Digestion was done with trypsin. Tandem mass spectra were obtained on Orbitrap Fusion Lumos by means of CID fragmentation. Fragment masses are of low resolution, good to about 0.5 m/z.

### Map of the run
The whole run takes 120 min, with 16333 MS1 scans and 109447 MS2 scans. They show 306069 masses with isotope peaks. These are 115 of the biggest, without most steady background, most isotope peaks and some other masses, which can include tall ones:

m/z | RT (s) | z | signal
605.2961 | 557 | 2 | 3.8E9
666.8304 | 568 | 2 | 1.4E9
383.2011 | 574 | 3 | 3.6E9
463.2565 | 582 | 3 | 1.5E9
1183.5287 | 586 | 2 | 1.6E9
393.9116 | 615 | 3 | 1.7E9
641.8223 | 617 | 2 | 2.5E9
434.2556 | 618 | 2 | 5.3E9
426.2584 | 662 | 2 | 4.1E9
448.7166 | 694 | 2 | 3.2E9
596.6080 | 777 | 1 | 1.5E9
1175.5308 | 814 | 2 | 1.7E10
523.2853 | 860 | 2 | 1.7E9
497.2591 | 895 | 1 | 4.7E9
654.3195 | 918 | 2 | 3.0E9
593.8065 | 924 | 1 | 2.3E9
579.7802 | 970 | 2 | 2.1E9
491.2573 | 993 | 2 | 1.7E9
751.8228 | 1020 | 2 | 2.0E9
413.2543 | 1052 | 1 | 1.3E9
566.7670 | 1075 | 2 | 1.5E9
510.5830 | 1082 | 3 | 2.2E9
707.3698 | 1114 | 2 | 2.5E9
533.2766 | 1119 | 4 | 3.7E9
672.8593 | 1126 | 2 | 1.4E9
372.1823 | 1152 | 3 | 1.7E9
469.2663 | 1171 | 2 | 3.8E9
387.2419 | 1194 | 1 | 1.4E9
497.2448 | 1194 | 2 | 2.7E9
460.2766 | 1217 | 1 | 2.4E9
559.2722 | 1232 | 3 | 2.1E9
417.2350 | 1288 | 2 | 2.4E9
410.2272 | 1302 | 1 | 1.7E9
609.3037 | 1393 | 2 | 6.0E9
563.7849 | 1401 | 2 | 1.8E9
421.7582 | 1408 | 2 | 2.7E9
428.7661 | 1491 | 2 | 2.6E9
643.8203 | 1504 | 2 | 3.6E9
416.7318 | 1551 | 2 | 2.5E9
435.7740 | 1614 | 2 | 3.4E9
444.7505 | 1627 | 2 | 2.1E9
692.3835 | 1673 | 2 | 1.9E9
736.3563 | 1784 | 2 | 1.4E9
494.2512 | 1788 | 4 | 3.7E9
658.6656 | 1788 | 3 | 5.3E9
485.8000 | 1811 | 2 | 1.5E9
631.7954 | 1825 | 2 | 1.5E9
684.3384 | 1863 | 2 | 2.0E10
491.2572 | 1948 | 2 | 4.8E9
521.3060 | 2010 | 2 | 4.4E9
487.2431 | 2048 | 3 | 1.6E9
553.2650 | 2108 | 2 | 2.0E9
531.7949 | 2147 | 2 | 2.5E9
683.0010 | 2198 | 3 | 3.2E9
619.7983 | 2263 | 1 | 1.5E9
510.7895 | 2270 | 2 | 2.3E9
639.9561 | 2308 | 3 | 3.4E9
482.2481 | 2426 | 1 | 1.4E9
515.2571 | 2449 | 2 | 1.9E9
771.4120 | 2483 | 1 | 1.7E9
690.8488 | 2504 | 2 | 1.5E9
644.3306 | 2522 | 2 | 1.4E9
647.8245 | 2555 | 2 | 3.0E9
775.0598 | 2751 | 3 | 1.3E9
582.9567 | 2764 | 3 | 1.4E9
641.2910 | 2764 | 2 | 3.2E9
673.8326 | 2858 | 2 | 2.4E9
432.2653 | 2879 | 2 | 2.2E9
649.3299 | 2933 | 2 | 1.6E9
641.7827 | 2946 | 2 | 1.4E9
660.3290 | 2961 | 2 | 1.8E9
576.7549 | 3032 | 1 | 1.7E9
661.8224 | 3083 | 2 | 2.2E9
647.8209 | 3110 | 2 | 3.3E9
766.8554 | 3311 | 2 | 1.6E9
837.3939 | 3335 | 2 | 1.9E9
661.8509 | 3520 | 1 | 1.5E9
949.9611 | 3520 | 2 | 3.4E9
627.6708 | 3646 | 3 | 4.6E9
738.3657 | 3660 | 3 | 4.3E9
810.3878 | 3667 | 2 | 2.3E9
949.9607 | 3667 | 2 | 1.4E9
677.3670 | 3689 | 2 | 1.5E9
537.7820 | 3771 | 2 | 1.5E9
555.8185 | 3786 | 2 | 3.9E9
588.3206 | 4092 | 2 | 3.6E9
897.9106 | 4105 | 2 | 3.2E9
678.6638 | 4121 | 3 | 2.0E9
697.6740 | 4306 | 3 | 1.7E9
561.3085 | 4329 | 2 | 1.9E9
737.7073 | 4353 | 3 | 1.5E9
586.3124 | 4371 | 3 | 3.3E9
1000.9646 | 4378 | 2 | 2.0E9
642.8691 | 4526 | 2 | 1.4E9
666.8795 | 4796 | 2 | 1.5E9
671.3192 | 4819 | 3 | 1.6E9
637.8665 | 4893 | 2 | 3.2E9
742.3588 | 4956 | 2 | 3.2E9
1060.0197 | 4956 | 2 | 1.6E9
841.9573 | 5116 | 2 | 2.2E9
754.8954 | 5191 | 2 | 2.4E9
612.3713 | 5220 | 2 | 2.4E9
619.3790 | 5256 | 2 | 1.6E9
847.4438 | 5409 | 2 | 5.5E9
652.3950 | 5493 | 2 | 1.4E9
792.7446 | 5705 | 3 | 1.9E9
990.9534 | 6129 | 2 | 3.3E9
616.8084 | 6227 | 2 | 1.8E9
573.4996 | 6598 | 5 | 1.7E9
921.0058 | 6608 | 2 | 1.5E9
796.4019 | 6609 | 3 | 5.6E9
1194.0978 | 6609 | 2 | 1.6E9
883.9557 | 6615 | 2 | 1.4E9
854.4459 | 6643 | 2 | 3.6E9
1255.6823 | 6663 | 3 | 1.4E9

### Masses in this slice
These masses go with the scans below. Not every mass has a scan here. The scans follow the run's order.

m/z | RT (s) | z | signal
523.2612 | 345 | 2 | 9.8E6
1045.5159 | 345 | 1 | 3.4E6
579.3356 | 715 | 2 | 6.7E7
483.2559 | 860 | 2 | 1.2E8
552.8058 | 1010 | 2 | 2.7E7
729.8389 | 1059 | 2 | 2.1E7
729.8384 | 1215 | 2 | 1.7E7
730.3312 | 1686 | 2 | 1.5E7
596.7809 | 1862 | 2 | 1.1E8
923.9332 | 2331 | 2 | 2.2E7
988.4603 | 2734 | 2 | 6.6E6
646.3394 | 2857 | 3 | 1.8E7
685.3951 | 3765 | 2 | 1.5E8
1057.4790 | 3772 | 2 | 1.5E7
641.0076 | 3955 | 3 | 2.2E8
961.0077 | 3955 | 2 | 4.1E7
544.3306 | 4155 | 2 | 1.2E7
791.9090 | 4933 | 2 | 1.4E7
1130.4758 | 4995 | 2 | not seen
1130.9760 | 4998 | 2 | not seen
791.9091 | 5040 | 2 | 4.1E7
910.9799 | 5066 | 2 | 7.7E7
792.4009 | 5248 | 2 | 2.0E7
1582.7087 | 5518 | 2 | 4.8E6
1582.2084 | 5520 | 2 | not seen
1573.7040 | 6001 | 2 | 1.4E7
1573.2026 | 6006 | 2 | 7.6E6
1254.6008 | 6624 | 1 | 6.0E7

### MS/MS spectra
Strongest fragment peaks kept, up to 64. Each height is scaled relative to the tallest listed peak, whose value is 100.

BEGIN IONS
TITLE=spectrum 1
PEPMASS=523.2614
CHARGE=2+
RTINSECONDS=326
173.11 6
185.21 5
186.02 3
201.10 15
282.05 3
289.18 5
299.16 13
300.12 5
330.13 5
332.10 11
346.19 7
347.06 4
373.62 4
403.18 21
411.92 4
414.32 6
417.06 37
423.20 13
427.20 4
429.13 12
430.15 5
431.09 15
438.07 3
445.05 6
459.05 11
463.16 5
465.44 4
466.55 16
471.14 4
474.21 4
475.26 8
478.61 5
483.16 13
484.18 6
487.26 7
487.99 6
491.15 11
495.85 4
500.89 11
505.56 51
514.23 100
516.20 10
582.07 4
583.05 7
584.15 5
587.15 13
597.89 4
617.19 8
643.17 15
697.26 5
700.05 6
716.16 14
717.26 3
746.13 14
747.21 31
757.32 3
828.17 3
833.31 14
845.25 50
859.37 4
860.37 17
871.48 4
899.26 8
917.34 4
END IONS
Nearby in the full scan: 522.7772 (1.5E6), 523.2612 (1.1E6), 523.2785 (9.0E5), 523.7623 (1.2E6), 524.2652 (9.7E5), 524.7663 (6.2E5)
Proposed peptide: AEEEAINAAK [very high]
Matched peaks: 514.23 -> precursor-H2O++, 845.25 -> y8, 403.18 -> y4, 643.17 -> b6, 201.10 -> b2 or y2-NH3, 431.09 -> a4, 716.16 -> y7, 587.15 -> y6, 423.20 -> y8++, 459.05 -> b4, 516.20 -> y5, 899.26 -> b9, 173.11 -> a2, 330.13 -> b3, 289.18 -> y3, 757.32 -> b7, 717.26 -> y7 isotope

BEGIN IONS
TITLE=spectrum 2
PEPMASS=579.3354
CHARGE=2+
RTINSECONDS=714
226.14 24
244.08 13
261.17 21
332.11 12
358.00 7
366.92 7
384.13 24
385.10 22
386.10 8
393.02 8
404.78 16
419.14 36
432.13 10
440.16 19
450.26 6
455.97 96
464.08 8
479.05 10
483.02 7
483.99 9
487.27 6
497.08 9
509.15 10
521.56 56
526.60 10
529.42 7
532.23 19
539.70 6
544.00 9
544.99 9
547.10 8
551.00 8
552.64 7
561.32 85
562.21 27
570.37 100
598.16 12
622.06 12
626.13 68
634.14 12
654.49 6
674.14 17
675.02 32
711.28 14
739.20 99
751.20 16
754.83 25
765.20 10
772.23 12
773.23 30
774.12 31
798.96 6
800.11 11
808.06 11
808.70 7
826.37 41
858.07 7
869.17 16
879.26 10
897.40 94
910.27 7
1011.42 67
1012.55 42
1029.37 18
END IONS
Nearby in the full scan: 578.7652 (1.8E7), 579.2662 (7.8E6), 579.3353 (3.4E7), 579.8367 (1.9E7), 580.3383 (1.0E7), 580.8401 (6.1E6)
Proposed peptide: RVEAGILSANK [very high]
Matched peaks: 570.37 -> precursor-H2O++, 739.20 -> b7, 897.40 -> b9, 626.13 -> b6, 1011.42 -> b10, 1012.55 -> b10 isotope, 826.37 -> b8, 419.14 -> y4, 773.23 -> y8, 385.10 -> b3, 261.17 -> y2, 532.23 -> y5, 244.08 -> y2-NH3, 332.11 -> y3, 386.10 -> b3 isotope

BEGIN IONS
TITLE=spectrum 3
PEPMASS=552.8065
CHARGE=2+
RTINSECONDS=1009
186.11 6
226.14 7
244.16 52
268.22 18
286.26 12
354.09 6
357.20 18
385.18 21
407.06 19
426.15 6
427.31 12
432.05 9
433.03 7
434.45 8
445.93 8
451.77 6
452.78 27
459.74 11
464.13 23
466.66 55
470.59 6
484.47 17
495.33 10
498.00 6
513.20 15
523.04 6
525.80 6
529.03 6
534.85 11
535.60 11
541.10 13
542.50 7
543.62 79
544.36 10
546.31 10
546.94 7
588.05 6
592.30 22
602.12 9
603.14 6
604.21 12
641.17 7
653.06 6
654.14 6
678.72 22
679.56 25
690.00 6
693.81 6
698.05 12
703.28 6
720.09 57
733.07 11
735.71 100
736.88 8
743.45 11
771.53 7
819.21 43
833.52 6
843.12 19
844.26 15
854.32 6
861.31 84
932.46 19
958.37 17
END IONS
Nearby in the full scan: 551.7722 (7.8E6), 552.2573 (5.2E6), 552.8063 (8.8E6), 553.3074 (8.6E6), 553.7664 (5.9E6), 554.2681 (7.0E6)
Proposed peptide: ATLVQQGYPK [very high]
Matched peaks: 861.31 -> b8, 543.62 -> precursor-H2O++, 720.09 -> y6, 466.66 -> y8++, 244.16 -> y2, 819.21 -> y7, 464.13 -> y4, 592.30 -> y5, 385.18 -> b4, 932.46 -> y8, 407.06 -> y3, 357.20 -> a4, 268.22 -> b3-H2O, 958.37 -> b9, 513.20 -> b5, 286.26 -> b3, 495.33 -> b5-H2O, 641.17 -> b6, 226.14 -> y2-H2O, 703.28 -> y6-NH3

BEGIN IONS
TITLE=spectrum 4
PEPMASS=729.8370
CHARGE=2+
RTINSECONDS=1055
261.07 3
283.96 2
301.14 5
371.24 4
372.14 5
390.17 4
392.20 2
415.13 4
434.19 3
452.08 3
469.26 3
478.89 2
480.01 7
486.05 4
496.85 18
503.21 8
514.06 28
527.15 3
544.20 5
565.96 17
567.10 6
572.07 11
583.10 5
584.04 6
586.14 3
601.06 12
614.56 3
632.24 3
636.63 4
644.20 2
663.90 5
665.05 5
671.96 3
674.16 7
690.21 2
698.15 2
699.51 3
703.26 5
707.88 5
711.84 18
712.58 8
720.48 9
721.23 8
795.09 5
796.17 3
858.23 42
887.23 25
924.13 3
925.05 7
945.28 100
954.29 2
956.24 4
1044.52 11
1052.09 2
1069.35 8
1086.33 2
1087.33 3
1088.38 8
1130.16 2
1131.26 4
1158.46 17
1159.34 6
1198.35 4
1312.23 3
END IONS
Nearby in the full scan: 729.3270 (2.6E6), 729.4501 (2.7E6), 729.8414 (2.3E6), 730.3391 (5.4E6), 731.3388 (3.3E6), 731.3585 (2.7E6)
Proposed peptide: NGENVSPEEIENK [very high]
Matched peaks: 945.28 -> y8, 858.23 -> y7, 514.06 -> b5, 1158.46 -> y10, 601.06 -> b6, 1044.52 -> y9, 720.48 -> precursor-H2O++, 1069.35 -> b10, 503.21 -> y4, 1159.34 -> y10 isotope, 584.04 -> b6-NH3, 583.10 -> b6-H2O, 956.24 -> b9, 415.13 -> b4, 390.17 -> y3, 1198.35 -> b11, 632.24 -> y5, 261.07 -> y2, 698.15 -> b7, 283.96 -> b3-NH3, 644.20 -> y11++

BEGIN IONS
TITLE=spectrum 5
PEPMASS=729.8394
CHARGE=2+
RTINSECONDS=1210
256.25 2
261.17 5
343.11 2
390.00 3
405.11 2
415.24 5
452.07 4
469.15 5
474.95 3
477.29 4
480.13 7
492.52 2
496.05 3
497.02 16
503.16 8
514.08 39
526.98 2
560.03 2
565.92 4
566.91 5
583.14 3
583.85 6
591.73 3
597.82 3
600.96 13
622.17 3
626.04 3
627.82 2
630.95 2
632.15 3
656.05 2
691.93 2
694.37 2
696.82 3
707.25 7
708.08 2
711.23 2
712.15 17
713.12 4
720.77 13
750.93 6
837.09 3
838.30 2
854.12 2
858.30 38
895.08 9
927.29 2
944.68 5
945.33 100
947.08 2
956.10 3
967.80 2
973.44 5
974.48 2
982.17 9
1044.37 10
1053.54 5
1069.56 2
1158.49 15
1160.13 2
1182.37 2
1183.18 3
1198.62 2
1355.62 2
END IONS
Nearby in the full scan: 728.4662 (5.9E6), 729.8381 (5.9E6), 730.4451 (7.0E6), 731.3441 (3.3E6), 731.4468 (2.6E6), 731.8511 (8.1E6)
Same precursor as scan 4, but 3 min later. Recurring here: that scan's y2, y3, y4, y5, y7, y8, y9 and y10.
Proposed peptide: NGENVSPEEIENK [very high]
Matched peaks: 945.33 -> y8, 514.08 -> b5, 858.30 -> y7, 497.02 -> b5-NH3, 1158.49 -> y10, 600.96 -> b6, 720.77 -> precursor-H2O++, 1044.37 -> y9, 503.16 -> y4, 261.17 -> y2, 632.15 -> y5, 390.00 -> y3, 583.14 -> b6-H2O, 496.05 -> b5-H2O, 927.29 -> y8-H2O

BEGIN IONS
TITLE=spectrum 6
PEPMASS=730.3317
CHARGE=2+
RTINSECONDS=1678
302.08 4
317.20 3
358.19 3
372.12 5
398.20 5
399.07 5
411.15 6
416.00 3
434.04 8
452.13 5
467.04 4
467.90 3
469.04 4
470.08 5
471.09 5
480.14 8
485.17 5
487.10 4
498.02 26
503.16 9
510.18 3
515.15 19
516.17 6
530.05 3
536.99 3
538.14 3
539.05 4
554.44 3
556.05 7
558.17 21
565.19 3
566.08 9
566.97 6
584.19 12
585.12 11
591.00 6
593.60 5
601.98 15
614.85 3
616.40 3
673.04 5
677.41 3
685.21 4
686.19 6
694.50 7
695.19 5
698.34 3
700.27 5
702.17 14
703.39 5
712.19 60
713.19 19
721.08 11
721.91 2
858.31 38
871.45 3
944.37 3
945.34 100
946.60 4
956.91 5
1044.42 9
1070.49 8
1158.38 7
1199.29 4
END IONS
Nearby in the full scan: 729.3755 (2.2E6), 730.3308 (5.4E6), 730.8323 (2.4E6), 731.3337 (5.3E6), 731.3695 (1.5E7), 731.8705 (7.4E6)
Compared with scan 5, this peptide measures about 0.98 Da heavier. Shared peaks include that scan's y4, y7, y8, y9 and y10.
Proposed peptide: N[+0.9840]GENVSPEEIENK [high]
Matched peaks: 945.34 -> y8, 858.31 -> y7, 498.02 -> b5-NH3, 515.15 -> b5, 584.19 -> b6-H2O, 721.08 -> precursor-H2O++, 1044.42 -> y9, 503.16 -> y4, 1070.49 -> b10, 1158.38 -> y10, 516.17 -> b5 isotope, 399.07 -> b4-NH3, 485.17 -> y4-H2O, 487.10 -> a5, 302.08 -> b3, 416.00 -> b4

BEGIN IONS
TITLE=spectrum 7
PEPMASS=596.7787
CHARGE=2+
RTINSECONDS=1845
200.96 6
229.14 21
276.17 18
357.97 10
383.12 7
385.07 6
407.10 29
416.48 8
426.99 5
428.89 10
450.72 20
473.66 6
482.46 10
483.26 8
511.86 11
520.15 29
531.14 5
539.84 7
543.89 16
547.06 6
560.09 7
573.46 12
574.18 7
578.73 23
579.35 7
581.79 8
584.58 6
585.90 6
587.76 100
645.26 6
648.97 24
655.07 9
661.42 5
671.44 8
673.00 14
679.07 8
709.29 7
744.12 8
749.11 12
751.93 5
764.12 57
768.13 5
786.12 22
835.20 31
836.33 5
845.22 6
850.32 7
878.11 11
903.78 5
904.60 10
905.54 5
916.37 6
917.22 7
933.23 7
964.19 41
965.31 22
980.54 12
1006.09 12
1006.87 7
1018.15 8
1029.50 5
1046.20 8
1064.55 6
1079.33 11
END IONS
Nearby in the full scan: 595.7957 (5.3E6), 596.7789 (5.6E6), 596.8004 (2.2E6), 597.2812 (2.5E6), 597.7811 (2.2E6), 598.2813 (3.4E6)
Proposed peptide: LDEADEIMTR [very high]
Matched peaks: 587.76 -> precursor-H2O++, 764.12 -> y6, 964.19 -> y8, 835.20 -> y7, 407.10 -> y3, 520.15 -> y4, 648.97 -> y5, 786.12 -> b7, 965.31 -> y8 isotope, 229.14 -> b2, 276.17 -> y2, 543.89 -> b5, 673.00 -> b6, 1079.33 -> y9, 428.89 -> b4, 482.46 -> y8++, 357.97 -> b3, 655.07 -> b6-H2O, 1018.15 -> b9, 917.22 -> b8, 200.96 -> a2, 836.33 -> y7 isotope, 768.13 -> b7-H2O

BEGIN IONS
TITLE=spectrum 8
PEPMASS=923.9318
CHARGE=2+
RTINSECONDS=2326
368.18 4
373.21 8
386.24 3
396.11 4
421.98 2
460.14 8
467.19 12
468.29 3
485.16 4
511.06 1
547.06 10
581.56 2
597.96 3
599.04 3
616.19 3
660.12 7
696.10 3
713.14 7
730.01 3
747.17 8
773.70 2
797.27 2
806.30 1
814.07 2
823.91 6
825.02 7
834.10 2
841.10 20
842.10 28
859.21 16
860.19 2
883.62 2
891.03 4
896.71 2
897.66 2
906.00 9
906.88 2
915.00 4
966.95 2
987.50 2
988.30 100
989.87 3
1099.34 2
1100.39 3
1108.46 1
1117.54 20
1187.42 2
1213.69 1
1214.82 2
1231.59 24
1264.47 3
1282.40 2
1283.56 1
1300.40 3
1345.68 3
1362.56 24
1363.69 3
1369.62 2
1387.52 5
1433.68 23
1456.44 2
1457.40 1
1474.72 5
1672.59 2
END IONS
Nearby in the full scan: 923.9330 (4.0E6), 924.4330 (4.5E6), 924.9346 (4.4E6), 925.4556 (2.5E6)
Proposed peptide: EGNIAMNEPGSSLSSPTR [very high]
Matched peaks: 988.30 -> y10, 842.10 -> b8-NH3, 1231.59 -> y12, 1362.56 -> y13, 1433.68 -> y14, 841.10 -> b8-H2O, 1117.54 -> y11, 859.21 -> b8, 467.19 -> b5-H2O, 547.06 -> y5, 460.14 -> y4, 373.21 -> y3, 747.17 -> y7, 660.12 -> y6, 713.14 -> b7-NH3, 1387.52 -> b14, 1474.72 -> b15, 396.11 -> b4-H2O, 915.00 -> precursor-H2O++, 485.16 -> b5, 616.19 -> b6, 1345.68 -> y13-NH3, 1363.69 -> y13 isotope, 386.24 -> a4, 1300.40 -> b13, 599.04 -> b6-NH3, 1187.42 -> b12, 860.19 -> b8 isotope

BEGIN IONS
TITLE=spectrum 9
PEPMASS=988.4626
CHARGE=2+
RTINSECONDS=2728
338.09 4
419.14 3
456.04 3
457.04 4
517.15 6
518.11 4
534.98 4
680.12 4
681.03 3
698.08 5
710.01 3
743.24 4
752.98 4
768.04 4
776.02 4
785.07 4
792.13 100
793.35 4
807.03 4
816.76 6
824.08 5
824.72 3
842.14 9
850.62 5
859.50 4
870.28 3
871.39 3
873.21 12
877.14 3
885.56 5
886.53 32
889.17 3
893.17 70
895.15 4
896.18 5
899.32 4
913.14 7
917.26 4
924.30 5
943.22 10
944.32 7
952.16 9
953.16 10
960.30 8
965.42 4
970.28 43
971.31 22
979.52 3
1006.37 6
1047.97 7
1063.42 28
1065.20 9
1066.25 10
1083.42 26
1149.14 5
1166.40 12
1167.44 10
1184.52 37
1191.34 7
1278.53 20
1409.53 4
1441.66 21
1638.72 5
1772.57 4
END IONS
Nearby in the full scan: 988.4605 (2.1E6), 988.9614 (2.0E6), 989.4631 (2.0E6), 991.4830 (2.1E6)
Proposed peptide: SYANVYSQGITPQNDYR [very high]
Matched peaks: 792.13 -> y6, 893.17 -> y7, 970.28 -> b9, 1184.52 -> b11, 1063.42 -> y9, 1083.42 -> b10, 971.31 -> b9 isotope, 1441.66 -> y12, 1278.53 -> y11, 1166.40 -> b11-H2O, 953.16 -> b9-NH3, 1066.25 -> b10-NH3, 1065.20 -> b10-H2O, 952.16 -> b9-H2O, 913.14 -> b8, 1191.34 -> y10, 517.15 -> b5-H2O, 1006.37 -> y8, 1638.72 -> b15, 698.08 -> b6, 896.18 -> b8-NH3, 1409.53 -> b13, 768.04 -> b7-NH3, 785.07 -> b7, 680.12 -> b6-H2O, 534.98 -> b5, 338.09 -> y2, 895.15 -> b8-H2O, 979.52 -> precursor-H2O++, 419.14 -> b4-NH3

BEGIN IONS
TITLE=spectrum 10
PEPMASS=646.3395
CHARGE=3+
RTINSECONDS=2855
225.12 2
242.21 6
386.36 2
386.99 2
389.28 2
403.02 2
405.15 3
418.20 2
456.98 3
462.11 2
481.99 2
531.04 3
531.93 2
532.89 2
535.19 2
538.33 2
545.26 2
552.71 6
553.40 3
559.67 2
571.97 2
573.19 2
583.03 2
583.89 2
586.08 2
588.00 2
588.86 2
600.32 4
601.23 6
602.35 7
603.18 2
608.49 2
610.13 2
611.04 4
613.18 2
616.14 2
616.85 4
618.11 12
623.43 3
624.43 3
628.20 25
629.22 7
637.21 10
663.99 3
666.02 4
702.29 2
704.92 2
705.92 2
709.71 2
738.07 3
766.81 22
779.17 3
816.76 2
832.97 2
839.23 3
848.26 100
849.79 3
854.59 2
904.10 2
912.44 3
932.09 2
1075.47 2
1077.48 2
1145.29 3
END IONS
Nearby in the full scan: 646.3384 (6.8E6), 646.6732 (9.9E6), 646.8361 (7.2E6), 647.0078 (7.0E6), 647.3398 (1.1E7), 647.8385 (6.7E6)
Proposed peptide: IQYGGSVKPETIEGLM[+15.9949]AK [very high]
Matched peaks: 848.26 -> y16++, 628.20 -> b12-H2O++, 766.81 -> y15++, 637.21 -> b12++, 242.21 -> b2, 552.71 -> y10++, 616.85 -> y11++, 405.15 -> b3, 535.19 -> y5

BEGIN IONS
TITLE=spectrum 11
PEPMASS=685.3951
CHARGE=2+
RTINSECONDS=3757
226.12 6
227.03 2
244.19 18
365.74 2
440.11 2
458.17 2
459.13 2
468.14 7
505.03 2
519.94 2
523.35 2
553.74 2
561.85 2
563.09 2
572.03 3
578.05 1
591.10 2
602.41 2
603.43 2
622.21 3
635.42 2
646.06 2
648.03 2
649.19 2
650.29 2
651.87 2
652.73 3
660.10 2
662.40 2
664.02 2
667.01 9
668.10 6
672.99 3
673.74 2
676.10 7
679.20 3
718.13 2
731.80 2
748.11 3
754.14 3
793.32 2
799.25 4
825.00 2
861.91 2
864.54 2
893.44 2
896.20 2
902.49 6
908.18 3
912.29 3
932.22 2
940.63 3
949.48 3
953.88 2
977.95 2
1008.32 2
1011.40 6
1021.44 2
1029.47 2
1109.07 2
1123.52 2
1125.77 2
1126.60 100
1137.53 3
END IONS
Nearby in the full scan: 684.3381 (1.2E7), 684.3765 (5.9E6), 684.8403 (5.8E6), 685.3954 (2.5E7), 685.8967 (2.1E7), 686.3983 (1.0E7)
Proposed peptide: RVPDAIFIVDPK [very high]
Matched peaks: 1126.60 -> b10, 244.19 -> y2, 468.14 -> b4, 1011.40 -> b9, 902.49 -> y8, 226.12 -> y2-H2O, 799.25 -> b7, 912.29 -> b8

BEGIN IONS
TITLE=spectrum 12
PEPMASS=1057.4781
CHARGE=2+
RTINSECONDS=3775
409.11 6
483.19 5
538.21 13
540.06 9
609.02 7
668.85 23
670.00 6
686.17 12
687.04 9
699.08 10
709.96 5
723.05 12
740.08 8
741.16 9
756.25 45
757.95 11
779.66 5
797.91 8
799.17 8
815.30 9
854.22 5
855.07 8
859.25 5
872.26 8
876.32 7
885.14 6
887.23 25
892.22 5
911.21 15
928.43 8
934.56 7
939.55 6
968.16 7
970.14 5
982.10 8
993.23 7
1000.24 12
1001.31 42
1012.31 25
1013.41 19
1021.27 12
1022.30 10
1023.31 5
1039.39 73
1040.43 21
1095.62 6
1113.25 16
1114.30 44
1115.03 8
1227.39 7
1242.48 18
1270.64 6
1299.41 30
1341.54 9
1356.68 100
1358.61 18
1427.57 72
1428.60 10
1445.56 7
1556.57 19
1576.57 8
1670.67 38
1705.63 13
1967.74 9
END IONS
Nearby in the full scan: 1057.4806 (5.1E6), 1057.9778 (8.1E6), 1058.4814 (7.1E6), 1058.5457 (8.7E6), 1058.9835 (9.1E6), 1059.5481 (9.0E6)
Proposed peptide: no reliable match

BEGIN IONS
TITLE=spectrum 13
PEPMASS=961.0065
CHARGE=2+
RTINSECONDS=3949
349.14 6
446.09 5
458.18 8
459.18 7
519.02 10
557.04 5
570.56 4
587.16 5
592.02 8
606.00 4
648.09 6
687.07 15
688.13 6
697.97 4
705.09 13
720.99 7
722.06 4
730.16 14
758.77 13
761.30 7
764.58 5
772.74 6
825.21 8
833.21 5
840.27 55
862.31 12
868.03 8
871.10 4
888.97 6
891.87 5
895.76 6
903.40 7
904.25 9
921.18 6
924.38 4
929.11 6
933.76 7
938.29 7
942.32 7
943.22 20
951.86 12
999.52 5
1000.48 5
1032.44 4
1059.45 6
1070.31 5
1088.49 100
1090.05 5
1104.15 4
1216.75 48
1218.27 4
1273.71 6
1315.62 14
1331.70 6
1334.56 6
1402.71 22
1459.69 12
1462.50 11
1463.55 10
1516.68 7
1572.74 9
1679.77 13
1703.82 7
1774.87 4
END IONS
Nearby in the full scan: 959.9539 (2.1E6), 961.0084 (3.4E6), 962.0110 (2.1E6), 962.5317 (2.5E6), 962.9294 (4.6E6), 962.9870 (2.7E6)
Proposed peptide: IQYGGSVKPETIEGLMAK [very high]
Matched peaks: 1088.49 -> y10, 840.27 -> y16++, 1216.75 -> y11, 1402.71 -> y13, 1315.62 -> y12, 730.16 -> y14++ or b14++, 705.09 -> b7, 758.77 -> y15++, 1679.77 -> y16, 951.86 -> precursor-H2O++, 862.31 -> y8, 1459.69 -> y14 or b14, 519.02 -> b5 or y5, 1572.74 -> b15, 904.25 -> y17++, 761.30 -> y7, 1516.68 -> y15, 1703.82 -> b16, 349.14 -> y3, 1059.45 -> b10, 1273.71 -> b12, 1774.87 -> b17

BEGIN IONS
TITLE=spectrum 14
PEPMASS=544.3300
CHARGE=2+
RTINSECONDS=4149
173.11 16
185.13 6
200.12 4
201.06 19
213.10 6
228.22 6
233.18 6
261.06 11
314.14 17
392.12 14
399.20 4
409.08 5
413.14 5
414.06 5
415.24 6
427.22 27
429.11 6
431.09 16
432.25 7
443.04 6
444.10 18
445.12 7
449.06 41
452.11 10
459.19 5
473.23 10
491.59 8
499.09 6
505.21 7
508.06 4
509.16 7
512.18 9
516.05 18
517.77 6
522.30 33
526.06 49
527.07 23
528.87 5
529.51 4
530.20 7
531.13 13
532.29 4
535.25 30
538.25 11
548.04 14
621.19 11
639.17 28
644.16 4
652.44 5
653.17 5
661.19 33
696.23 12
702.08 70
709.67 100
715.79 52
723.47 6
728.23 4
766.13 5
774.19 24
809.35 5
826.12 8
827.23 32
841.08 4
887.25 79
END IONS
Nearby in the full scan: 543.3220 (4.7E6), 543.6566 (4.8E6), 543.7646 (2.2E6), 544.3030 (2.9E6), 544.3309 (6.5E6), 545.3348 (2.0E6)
Proposed peptide: TVLLIVGMNK [very high]
Matched peaks: 887.25 -> y8, 449.06 -> y4, 661.19 -> y6, 827.23 -> b8, 535.25 -> precursor-H2O++, 639.17 -> b6, 427.22 -> b4, 774.19 -> y7, 201.06 -> b2, 444.10 -> y8++, 314.14 -> b3, 431.09 -> y4-H2O, 173.11 -> a2, 392.12 -> y3, 548.04 -> y5, 531.13 -> y5-NH3, 696.23 -> b7, 621.19 -> b6-H2O, 261.06 -> y2, 512.18 -> a5, 409.08 -> b4-H2O, 809.35 -> b8-H2O, 399.20 -> a4, 644.16 -> y6-NH3, 532.29 -> y5-NH3 isotope

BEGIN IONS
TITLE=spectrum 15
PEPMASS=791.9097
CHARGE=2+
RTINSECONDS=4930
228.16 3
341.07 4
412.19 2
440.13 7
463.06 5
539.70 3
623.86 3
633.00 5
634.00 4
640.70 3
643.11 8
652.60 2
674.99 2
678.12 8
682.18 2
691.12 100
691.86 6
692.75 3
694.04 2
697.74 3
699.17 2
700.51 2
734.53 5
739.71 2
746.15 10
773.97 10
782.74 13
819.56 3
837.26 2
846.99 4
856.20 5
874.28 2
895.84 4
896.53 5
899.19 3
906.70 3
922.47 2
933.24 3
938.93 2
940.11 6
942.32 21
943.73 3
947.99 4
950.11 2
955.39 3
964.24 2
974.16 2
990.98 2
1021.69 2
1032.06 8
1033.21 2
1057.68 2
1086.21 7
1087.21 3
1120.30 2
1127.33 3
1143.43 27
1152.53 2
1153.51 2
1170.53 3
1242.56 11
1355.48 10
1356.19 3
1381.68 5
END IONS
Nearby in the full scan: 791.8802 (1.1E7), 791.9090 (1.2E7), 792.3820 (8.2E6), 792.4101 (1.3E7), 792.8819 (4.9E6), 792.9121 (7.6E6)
Proposed peptide: VQLVGDDFFVTNTK [very high]
Matched peaks: 691.12 -> y6-H2O, 1143.43 -> y10, 782.74 -> precursor-H2O++, 1242.56 -> y11, 1355.48 -> y12, 440.13 -> b4, 1086.21 -> y9, 463.06 -> y4, 341.07 -> b3, 1087.21 -> y9 isotope, 228.16 -> b2, 412.19 -> a4, 1120.30 -> b10, 874.28 -> b8, 699.17 -> a7

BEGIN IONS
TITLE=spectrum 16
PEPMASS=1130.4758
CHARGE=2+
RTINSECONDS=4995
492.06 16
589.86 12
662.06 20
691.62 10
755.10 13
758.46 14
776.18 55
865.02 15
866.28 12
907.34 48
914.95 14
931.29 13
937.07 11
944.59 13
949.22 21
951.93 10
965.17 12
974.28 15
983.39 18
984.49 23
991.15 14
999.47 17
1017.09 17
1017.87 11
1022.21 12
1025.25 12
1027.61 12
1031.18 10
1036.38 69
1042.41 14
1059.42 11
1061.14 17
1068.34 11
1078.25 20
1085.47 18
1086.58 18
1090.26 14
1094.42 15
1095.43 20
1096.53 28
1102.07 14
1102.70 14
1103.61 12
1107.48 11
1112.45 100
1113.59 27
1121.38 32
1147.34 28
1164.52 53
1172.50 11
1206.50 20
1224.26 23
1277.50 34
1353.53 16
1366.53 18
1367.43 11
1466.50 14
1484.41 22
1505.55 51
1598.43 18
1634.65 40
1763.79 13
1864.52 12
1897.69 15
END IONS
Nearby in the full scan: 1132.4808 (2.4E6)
Proposed peptide: YMTTEEC[+125.0477]IQEMNGLESEK [very high]
Matched peaks: 1036.38 -> y9, 776.18 -> y7, 1164.52 -> y10, 1505.55 -> y12, 907.34 -> y8, 1634.65 -> y13, 1277.50 -> y11, 1121.38 -> precursor-H2O++, 1096.53 -> b8, 1147.34 -> y10-NH3, 1224.26 -> b9, 1484.41 -> b11, 1206.50 -> b9-H2O, 1078.25 -> b8-H2O, 662.06 -> y6, 1598.43 -> b12, 983.39 -> b7 or y16++, 492.06 -> y4, 1353.53 -> b10, 1897.69 -> b15, 1466.50 -> b11-H2O, 755.10 -> b6, 1763.79 -> y14, 1864.52 -> y15, 965.17 -> b7-H2O, 1068.34 -> a8

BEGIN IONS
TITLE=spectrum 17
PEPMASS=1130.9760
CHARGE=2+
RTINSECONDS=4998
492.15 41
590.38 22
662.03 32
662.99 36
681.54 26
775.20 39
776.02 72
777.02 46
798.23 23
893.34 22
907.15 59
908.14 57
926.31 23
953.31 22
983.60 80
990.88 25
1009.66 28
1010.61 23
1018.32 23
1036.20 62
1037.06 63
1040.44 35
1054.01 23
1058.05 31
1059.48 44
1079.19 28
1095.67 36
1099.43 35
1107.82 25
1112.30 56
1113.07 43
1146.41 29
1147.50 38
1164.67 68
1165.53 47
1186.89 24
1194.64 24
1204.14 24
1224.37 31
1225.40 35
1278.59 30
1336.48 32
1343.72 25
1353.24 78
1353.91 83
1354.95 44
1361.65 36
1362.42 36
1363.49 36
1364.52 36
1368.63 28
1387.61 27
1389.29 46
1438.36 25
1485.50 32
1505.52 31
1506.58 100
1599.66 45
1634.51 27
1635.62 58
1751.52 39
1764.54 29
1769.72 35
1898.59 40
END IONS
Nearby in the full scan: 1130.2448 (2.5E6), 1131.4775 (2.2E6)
Compared with scan 16, this peptide measures about 1.00 Da heavier. The peaks in common include that scan's b9, y4 and y6.
Proposed peptide: YMTTEEC[+125.0477]IQEMN[+0.9840]GLESEK [low]; YMTTEEC[+125.0477]IQ[+0.9840]EMNGLESEK [very low]
Matched peaks (first sequence): 1506.58 -> y12, 1635.62 -> y13, 1599.66 -> b12, 492.15 -> y4, 1898.59 -> b15, 1769.72 -> b14, 662.03 -> y6, 1224.37 -> b9, 1278.59 -> y11, 1764.54 -> y14

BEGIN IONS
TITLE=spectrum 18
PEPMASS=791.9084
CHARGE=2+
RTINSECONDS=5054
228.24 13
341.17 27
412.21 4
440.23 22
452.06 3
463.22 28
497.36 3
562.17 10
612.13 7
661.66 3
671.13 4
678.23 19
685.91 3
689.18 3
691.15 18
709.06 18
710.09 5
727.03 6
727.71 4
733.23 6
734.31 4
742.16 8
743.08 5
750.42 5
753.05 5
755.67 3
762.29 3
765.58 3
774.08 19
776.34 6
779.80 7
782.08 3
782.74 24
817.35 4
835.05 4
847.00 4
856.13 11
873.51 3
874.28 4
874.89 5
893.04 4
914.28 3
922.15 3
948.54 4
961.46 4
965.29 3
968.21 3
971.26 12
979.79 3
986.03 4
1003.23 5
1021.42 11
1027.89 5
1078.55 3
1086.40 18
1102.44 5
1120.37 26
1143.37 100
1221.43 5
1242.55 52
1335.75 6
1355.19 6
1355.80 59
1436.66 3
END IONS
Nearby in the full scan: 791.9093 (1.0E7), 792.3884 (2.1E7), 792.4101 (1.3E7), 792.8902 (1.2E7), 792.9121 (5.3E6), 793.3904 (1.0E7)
The same precursor as scan 15, but 2 min later. Recurring here: that scan's b4, b8, b10, y4, y9, y10, y11 and y12.
Proposed peptide: VQLVGDDFFVTNTK [very high]
Matched peaks: 1143.37 -> y10, 1355.80 -> y12, 1242.55 -> y11, 463.22 -> y4, 341.17 -> b3, 1120.37 -> b10, 782.74 -> precursor-H2O++, 440.23 -> b4, 678.23 -> y12++, 709.06 -> y6, 1086.40 -> y9, 691.15 -> y6-H2O, 228.24 -> b2, 971.26 -> y8, 856.13 -> y7 or b8-H2O, 1021.42 -> b9, 562.17 -> y5, 742.16 -> y13++, 612.13 -> b6, 727.03 -> b7, 1221.43 -> b11, 1003.23 -> b9-H2O, 1102.44 -> b10-H2O, 874.28 -> b8, 412.21 -> a4, 497.36 -> b5, 1436.66 -> b13

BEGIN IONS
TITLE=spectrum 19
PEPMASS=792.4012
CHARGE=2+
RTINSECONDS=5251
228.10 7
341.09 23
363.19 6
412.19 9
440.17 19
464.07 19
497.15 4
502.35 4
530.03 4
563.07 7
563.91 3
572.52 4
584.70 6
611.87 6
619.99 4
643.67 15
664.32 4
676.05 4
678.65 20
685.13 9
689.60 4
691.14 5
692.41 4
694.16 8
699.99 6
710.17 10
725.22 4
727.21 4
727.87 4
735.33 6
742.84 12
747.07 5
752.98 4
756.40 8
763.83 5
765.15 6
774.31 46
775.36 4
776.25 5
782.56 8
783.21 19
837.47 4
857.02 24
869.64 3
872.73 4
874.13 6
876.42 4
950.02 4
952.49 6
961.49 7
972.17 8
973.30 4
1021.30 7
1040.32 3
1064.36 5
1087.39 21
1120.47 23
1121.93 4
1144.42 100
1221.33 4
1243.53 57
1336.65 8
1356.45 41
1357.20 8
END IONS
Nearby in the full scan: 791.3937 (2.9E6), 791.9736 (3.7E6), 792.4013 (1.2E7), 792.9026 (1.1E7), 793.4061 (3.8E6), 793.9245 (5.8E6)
Relative to scan 15, the neutral mass is about 0.98 Da heavier. Recurring here: scan 15's b2, b3, b4, b8 and b10.
Proposed peptide: VQLVGDDFFVTN[+0.9840]TK [very high]
Matched peaks: 1144.42 -> y10, 1243.53 -> y11, 1356.45 -> y12, 1120.47 -> b10, 341.09 -> b3, 1087.39 -> y9, 678.65 -> y12++, 464.07 -> y4, 783.21 -> precursor-H2O++, 440.17 -> b4, 742.84 -> y13++, 710.17 -> y6, 412.19 -> a4, 972.17 -> y8, 1336.65 -> b12, 228.10 -> b2, 1021.30 -> b9, 563.07 -> y5, 874.13 -> b8, 363.19 -> y3, 973.30 -> y8 isotope, 727.21 -> b7, 1221.33 -> b11, 497.15 -> b5

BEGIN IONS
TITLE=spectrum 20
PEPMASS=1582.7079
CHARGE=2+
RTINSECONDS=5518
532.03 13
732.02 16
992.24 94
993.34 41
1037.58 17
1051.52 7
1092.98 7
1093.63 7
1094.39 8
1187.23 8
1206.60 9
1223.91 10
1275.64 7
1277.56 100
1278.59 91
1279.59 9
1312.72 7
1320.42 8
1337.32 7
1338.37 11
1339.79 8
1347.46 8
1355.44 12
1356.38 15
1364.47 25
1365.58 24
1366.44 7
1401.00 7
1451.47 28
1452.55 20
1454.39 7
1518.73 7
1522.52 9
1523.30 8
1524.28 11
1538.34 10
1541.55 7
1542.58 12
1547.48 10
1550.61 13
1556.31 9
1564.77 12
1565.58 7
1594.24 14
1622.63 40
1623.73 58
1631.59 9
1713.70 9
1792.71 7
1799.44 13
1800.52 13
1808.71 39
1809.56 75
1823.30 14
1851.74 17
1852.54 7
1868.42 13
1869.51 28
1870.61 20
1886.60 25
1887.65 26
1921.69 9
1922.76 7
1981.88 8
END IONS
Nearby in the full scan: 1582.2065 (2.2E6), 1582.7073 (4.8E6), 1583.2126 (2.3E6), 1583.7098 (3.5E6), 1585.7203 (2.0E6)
Proposed peptide: M[+15.9949]YIANATGC[+125.0477]SSIWGNSSPSTPYTVDANGR selected as M+3 [high]
Matched peaks: 1277.56 -> y12, 992.24 -> y9, 1278.59 -> y12 isotope, 993.34 -> y9 isotope, 1622.63 -> y16, 1808.71 -> y17, 1451.47 -> y14, 1364.47 -> y13, 1365.58 -> y13 isotope, 1452.55 -> y14 isotope, 732.02 -> y7, 532.03 -> y5, 1547.48 -> y15-H2O, 1522.52 -> b13-NH3, 1921.69 -> y18, 1347.46 -> y13-NH3, 1981.88 -> b18, 1922.76 -> y18 isotope

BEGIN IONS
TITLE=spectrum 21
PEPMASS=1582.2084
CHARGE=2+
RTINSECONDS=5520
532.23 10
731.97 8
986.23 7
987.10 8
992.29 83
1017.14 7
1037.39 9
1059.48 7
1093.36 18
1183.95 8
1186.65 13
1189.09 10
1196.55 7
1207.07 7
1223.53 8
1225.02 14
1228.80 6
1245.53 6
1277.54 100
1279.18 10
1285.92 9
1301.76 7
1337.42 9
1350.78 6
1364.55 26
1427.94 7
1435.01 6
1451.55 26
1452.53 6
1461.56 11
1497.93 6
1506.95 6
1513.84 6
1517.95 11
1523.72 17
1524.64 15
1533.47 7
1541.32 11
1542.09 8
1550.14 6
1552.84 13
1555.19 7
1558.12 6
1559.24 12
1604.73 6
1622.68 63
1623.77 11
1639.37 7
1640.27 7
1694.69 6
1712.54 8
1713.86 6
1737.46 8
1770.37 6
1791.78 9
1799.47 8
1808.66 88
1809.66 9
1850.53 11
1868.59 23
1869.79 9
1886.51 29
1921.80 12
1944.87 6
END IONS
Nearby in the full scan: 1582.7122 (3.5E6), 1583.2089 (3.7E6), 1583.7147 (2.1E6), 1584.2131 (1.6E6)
Proposed peptide: M[+15.9949]YIANATGC[+125.0477]SSIWGNSSPSTPYTVDANGR selected as M+2 [low]; M[+15.9949]YIAN[+0.9840]ATGC[+125.0477]SSIWGNSSPSTPYTVDANGR selected as M+1 [low]
Matched peaks (first sequence): 1277.54 -> y12, 1808.66 -> y17, 992.29 -> y9, 1622.68 -> y16, 1364.55 -> y13, 1451.55 -> y14, 1093.36 -> y10, 1921.80 -> y18, 1623.77 -> y16 isotope, 532.23 -> y5, 1809.66 -> y17 isotope, 1791.78 -> y17-NH3, 1452.53 -> y14 isotope, 1604.73 -> y16-H2O

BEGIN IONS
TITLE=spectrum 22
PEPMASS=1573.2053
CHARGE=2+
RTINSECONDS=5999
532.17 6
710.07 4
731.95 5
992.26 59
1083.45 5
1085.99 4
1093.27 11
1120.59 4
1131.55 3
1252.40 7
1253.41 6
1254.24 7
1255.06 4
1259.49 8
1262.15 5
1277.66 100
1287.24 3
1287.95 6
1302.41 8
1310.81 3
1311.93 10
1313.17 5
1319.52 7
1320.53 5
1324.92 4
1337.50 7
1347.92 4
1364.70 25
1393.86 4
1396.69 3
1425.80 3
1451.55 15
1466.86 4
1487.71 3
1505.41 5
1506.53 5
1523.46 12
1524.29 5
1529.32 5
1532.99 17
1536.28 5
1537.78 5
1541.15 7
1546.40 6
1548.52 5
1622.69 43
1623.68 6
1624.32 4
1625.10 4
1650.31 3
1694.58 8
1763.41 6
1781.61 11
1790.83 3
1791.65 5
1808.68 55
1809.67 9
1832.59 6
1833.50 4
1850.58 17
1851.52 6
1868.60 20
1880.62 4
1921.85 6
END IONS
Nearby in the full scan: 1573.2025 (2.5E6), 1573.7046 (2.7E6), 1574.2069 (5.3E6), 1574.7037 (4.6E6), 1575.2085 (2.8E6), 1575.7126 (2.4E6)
Proposed peptide: MYIANATGC[+125.0477]SSIWGNSSPSTPYTVDANGR [high]
Matched peaks: 1277.66 -> y12, 992.26 -> y9, 1808.68 -> y17, 1622.69 -> y16, 1364.70 -> y13, 1868.60 -> b17, 1850.58 -> b17-H2O, 1451.55 -> y14, 1523.46 -> b13, 1093.27 -> y10, 1781.61 -> b16, 1809.67 -> y17 isotope, 1259.49 -> y12-H2O, 1694.58 -> b15, 1337.50 -> b12, 1319.52 -> b12-H2O, 1623.68 -> y16 isotope, 1921.85 -> y18, 532.17 -> y5, 1506.53 -> b13-NH3, 1548.52 -> y15-NH3, 1524.29 -> b13 isotope, 1791.65 -> y17-NH3, 1505.41 -> b13-H2O

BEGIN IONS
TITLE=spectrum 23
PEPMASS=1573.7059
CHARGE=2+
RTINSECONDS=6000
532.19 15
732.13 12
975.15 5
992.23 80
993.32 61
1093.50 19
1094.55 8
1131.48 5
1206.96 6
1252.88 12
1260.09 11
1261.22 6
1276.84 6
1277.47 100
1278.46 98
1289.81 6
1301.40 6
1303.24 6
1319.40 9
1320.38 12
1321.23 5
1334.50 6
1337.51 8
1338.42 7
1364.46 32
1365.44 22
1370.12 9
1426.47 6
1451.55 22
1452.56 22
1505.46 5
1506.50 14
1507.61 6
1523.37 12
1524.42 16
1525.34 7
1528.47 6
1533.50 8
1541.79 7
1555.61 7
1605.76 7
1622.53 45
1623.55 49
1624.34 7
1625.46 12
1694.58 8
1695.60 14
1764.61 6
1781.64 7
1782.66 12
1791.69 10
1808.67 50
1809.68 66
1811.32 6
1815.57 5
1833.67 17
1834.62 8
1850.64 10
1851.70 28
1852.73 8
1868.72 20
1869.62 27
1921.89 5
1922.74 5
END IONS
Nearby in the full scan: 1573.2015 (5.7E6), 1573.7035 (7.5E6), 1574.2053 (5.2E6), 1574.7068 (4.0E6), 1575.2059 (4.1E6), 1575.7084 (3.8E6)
Proposed peptide: MYIANATGC[+125.0477]SSIWGNSSPSTPYTVDANGR selected as M+1 [high]; MYIAN[+0.9840]ATGC[+125.0477]SSIWGNSSPSTPYTVDANGR [very low]
Matched peaks (first sequence): 1277.47 -> y12, 1278.46 -> y12 isotope, 992.23 -> y9, 1809.68 -> y17 isotope, 993.32 -> y9 isotope, 1808.67 -> y17, 1623.55 -> y16 isotope, 1622.53 -> y16, 1364.46 -> y13, 1851.70 -> b17-NH3, 1869.62 -> b17 isotope, 1452.56 -> y14 isotope, 1365.44 -> y13 isotope, 1451.55 -> y14, 1868.72 -> b17, 1093.50 -> y10, 532.19 -> y5, 1506.50 -> b13-NH3, 1523.37 -> b13, 1320.38 -> b12-NH3, 732.13 -> y7, 1850.64 -> b17-H2O, 1791.69 -> y17-NH3, 1319.40 -> b12-H2O, 1852.73 -> b17-NH3 isotope, 1694.58 -> b15, 1337.51 -> b12, 1094.55 -> y10 isotope, 1781.64 -> b16, 1338.42 -> b12 isotope, 1605.76 -> y16-NH3, 1764.61 -> b16-NH3, 1276.84 -> y24++, 1921.89 -> y18, 1321.23 -> b12-NH3 isotope, 1922.74 -> y18 isotope, 1505.46 -> b13-H2O

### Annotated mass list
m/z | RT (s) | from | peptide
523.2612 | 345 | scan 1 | AEEEAINAAK
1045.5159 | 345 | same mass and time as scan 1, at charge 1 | AEEEAINAAK
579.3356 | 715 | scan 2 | RVEAGILSANK
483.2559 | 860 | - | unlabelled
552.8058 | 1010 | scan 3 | ATLVQQGYPK
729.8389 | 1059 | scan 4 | NGENVSPEEIENK
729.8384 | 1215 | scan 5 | NGENVSPEEIENK
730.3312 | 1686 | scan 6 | N[+0.9840]GENVSPEEIENK
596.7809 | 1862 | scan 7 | LDEADEIMTR
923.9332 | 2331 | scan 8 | EGNIAMNEPGSSLSSPTR
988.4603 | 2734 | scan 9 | SYANVYSQGITPQNDYR
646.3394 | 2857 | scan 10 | IQYGGSVKPETIEGLM[+15.9949]AK
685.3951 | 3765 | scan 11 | RVPDAIFIVDPK
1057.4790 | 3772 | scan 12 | unlabelled
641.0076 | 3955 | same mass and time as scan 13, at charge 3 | IQYGGSVKPETIEGLMAK
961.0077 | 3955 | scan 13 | IQYGGSVKPETIEGLMAK
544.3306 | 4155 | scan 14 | TVLLIVGMNK
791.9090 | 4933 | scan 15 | VQLVGDDFFVTNTK
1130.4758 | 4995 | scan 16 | YMTTEEC[+125.0477]IQEMNGLESEK
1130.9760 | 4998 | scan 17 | YMTTEEC[+125.0477]IQEMN[+0.9840]GLESEK (uncertain)
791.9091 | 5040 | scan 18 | VQLVGDDFFVTNTK
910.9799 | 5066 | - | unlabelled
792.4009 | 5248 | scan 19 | VQLVGDDFFVTN[+0.9840]TK
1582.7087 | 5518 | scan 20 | M[+15.9949]YIANATGC[+125.0477]SSIWGNSSPSTPYTVDANGR selected as M+3
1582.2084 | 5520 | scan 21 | M[+15.9949]YIANATGC[+125.0477]SSIWGNSSPSTPYTVDANGR selected as M+2 (uncertain)
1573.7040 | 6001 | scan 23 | MYIANATGC[+125.0477]SSIWGNSSPSTPYTVDANGR selected as M+1
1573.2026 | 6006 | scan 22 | MYIANATGC[+125.0477]SSIWGNSSPSTPYTVDANGR
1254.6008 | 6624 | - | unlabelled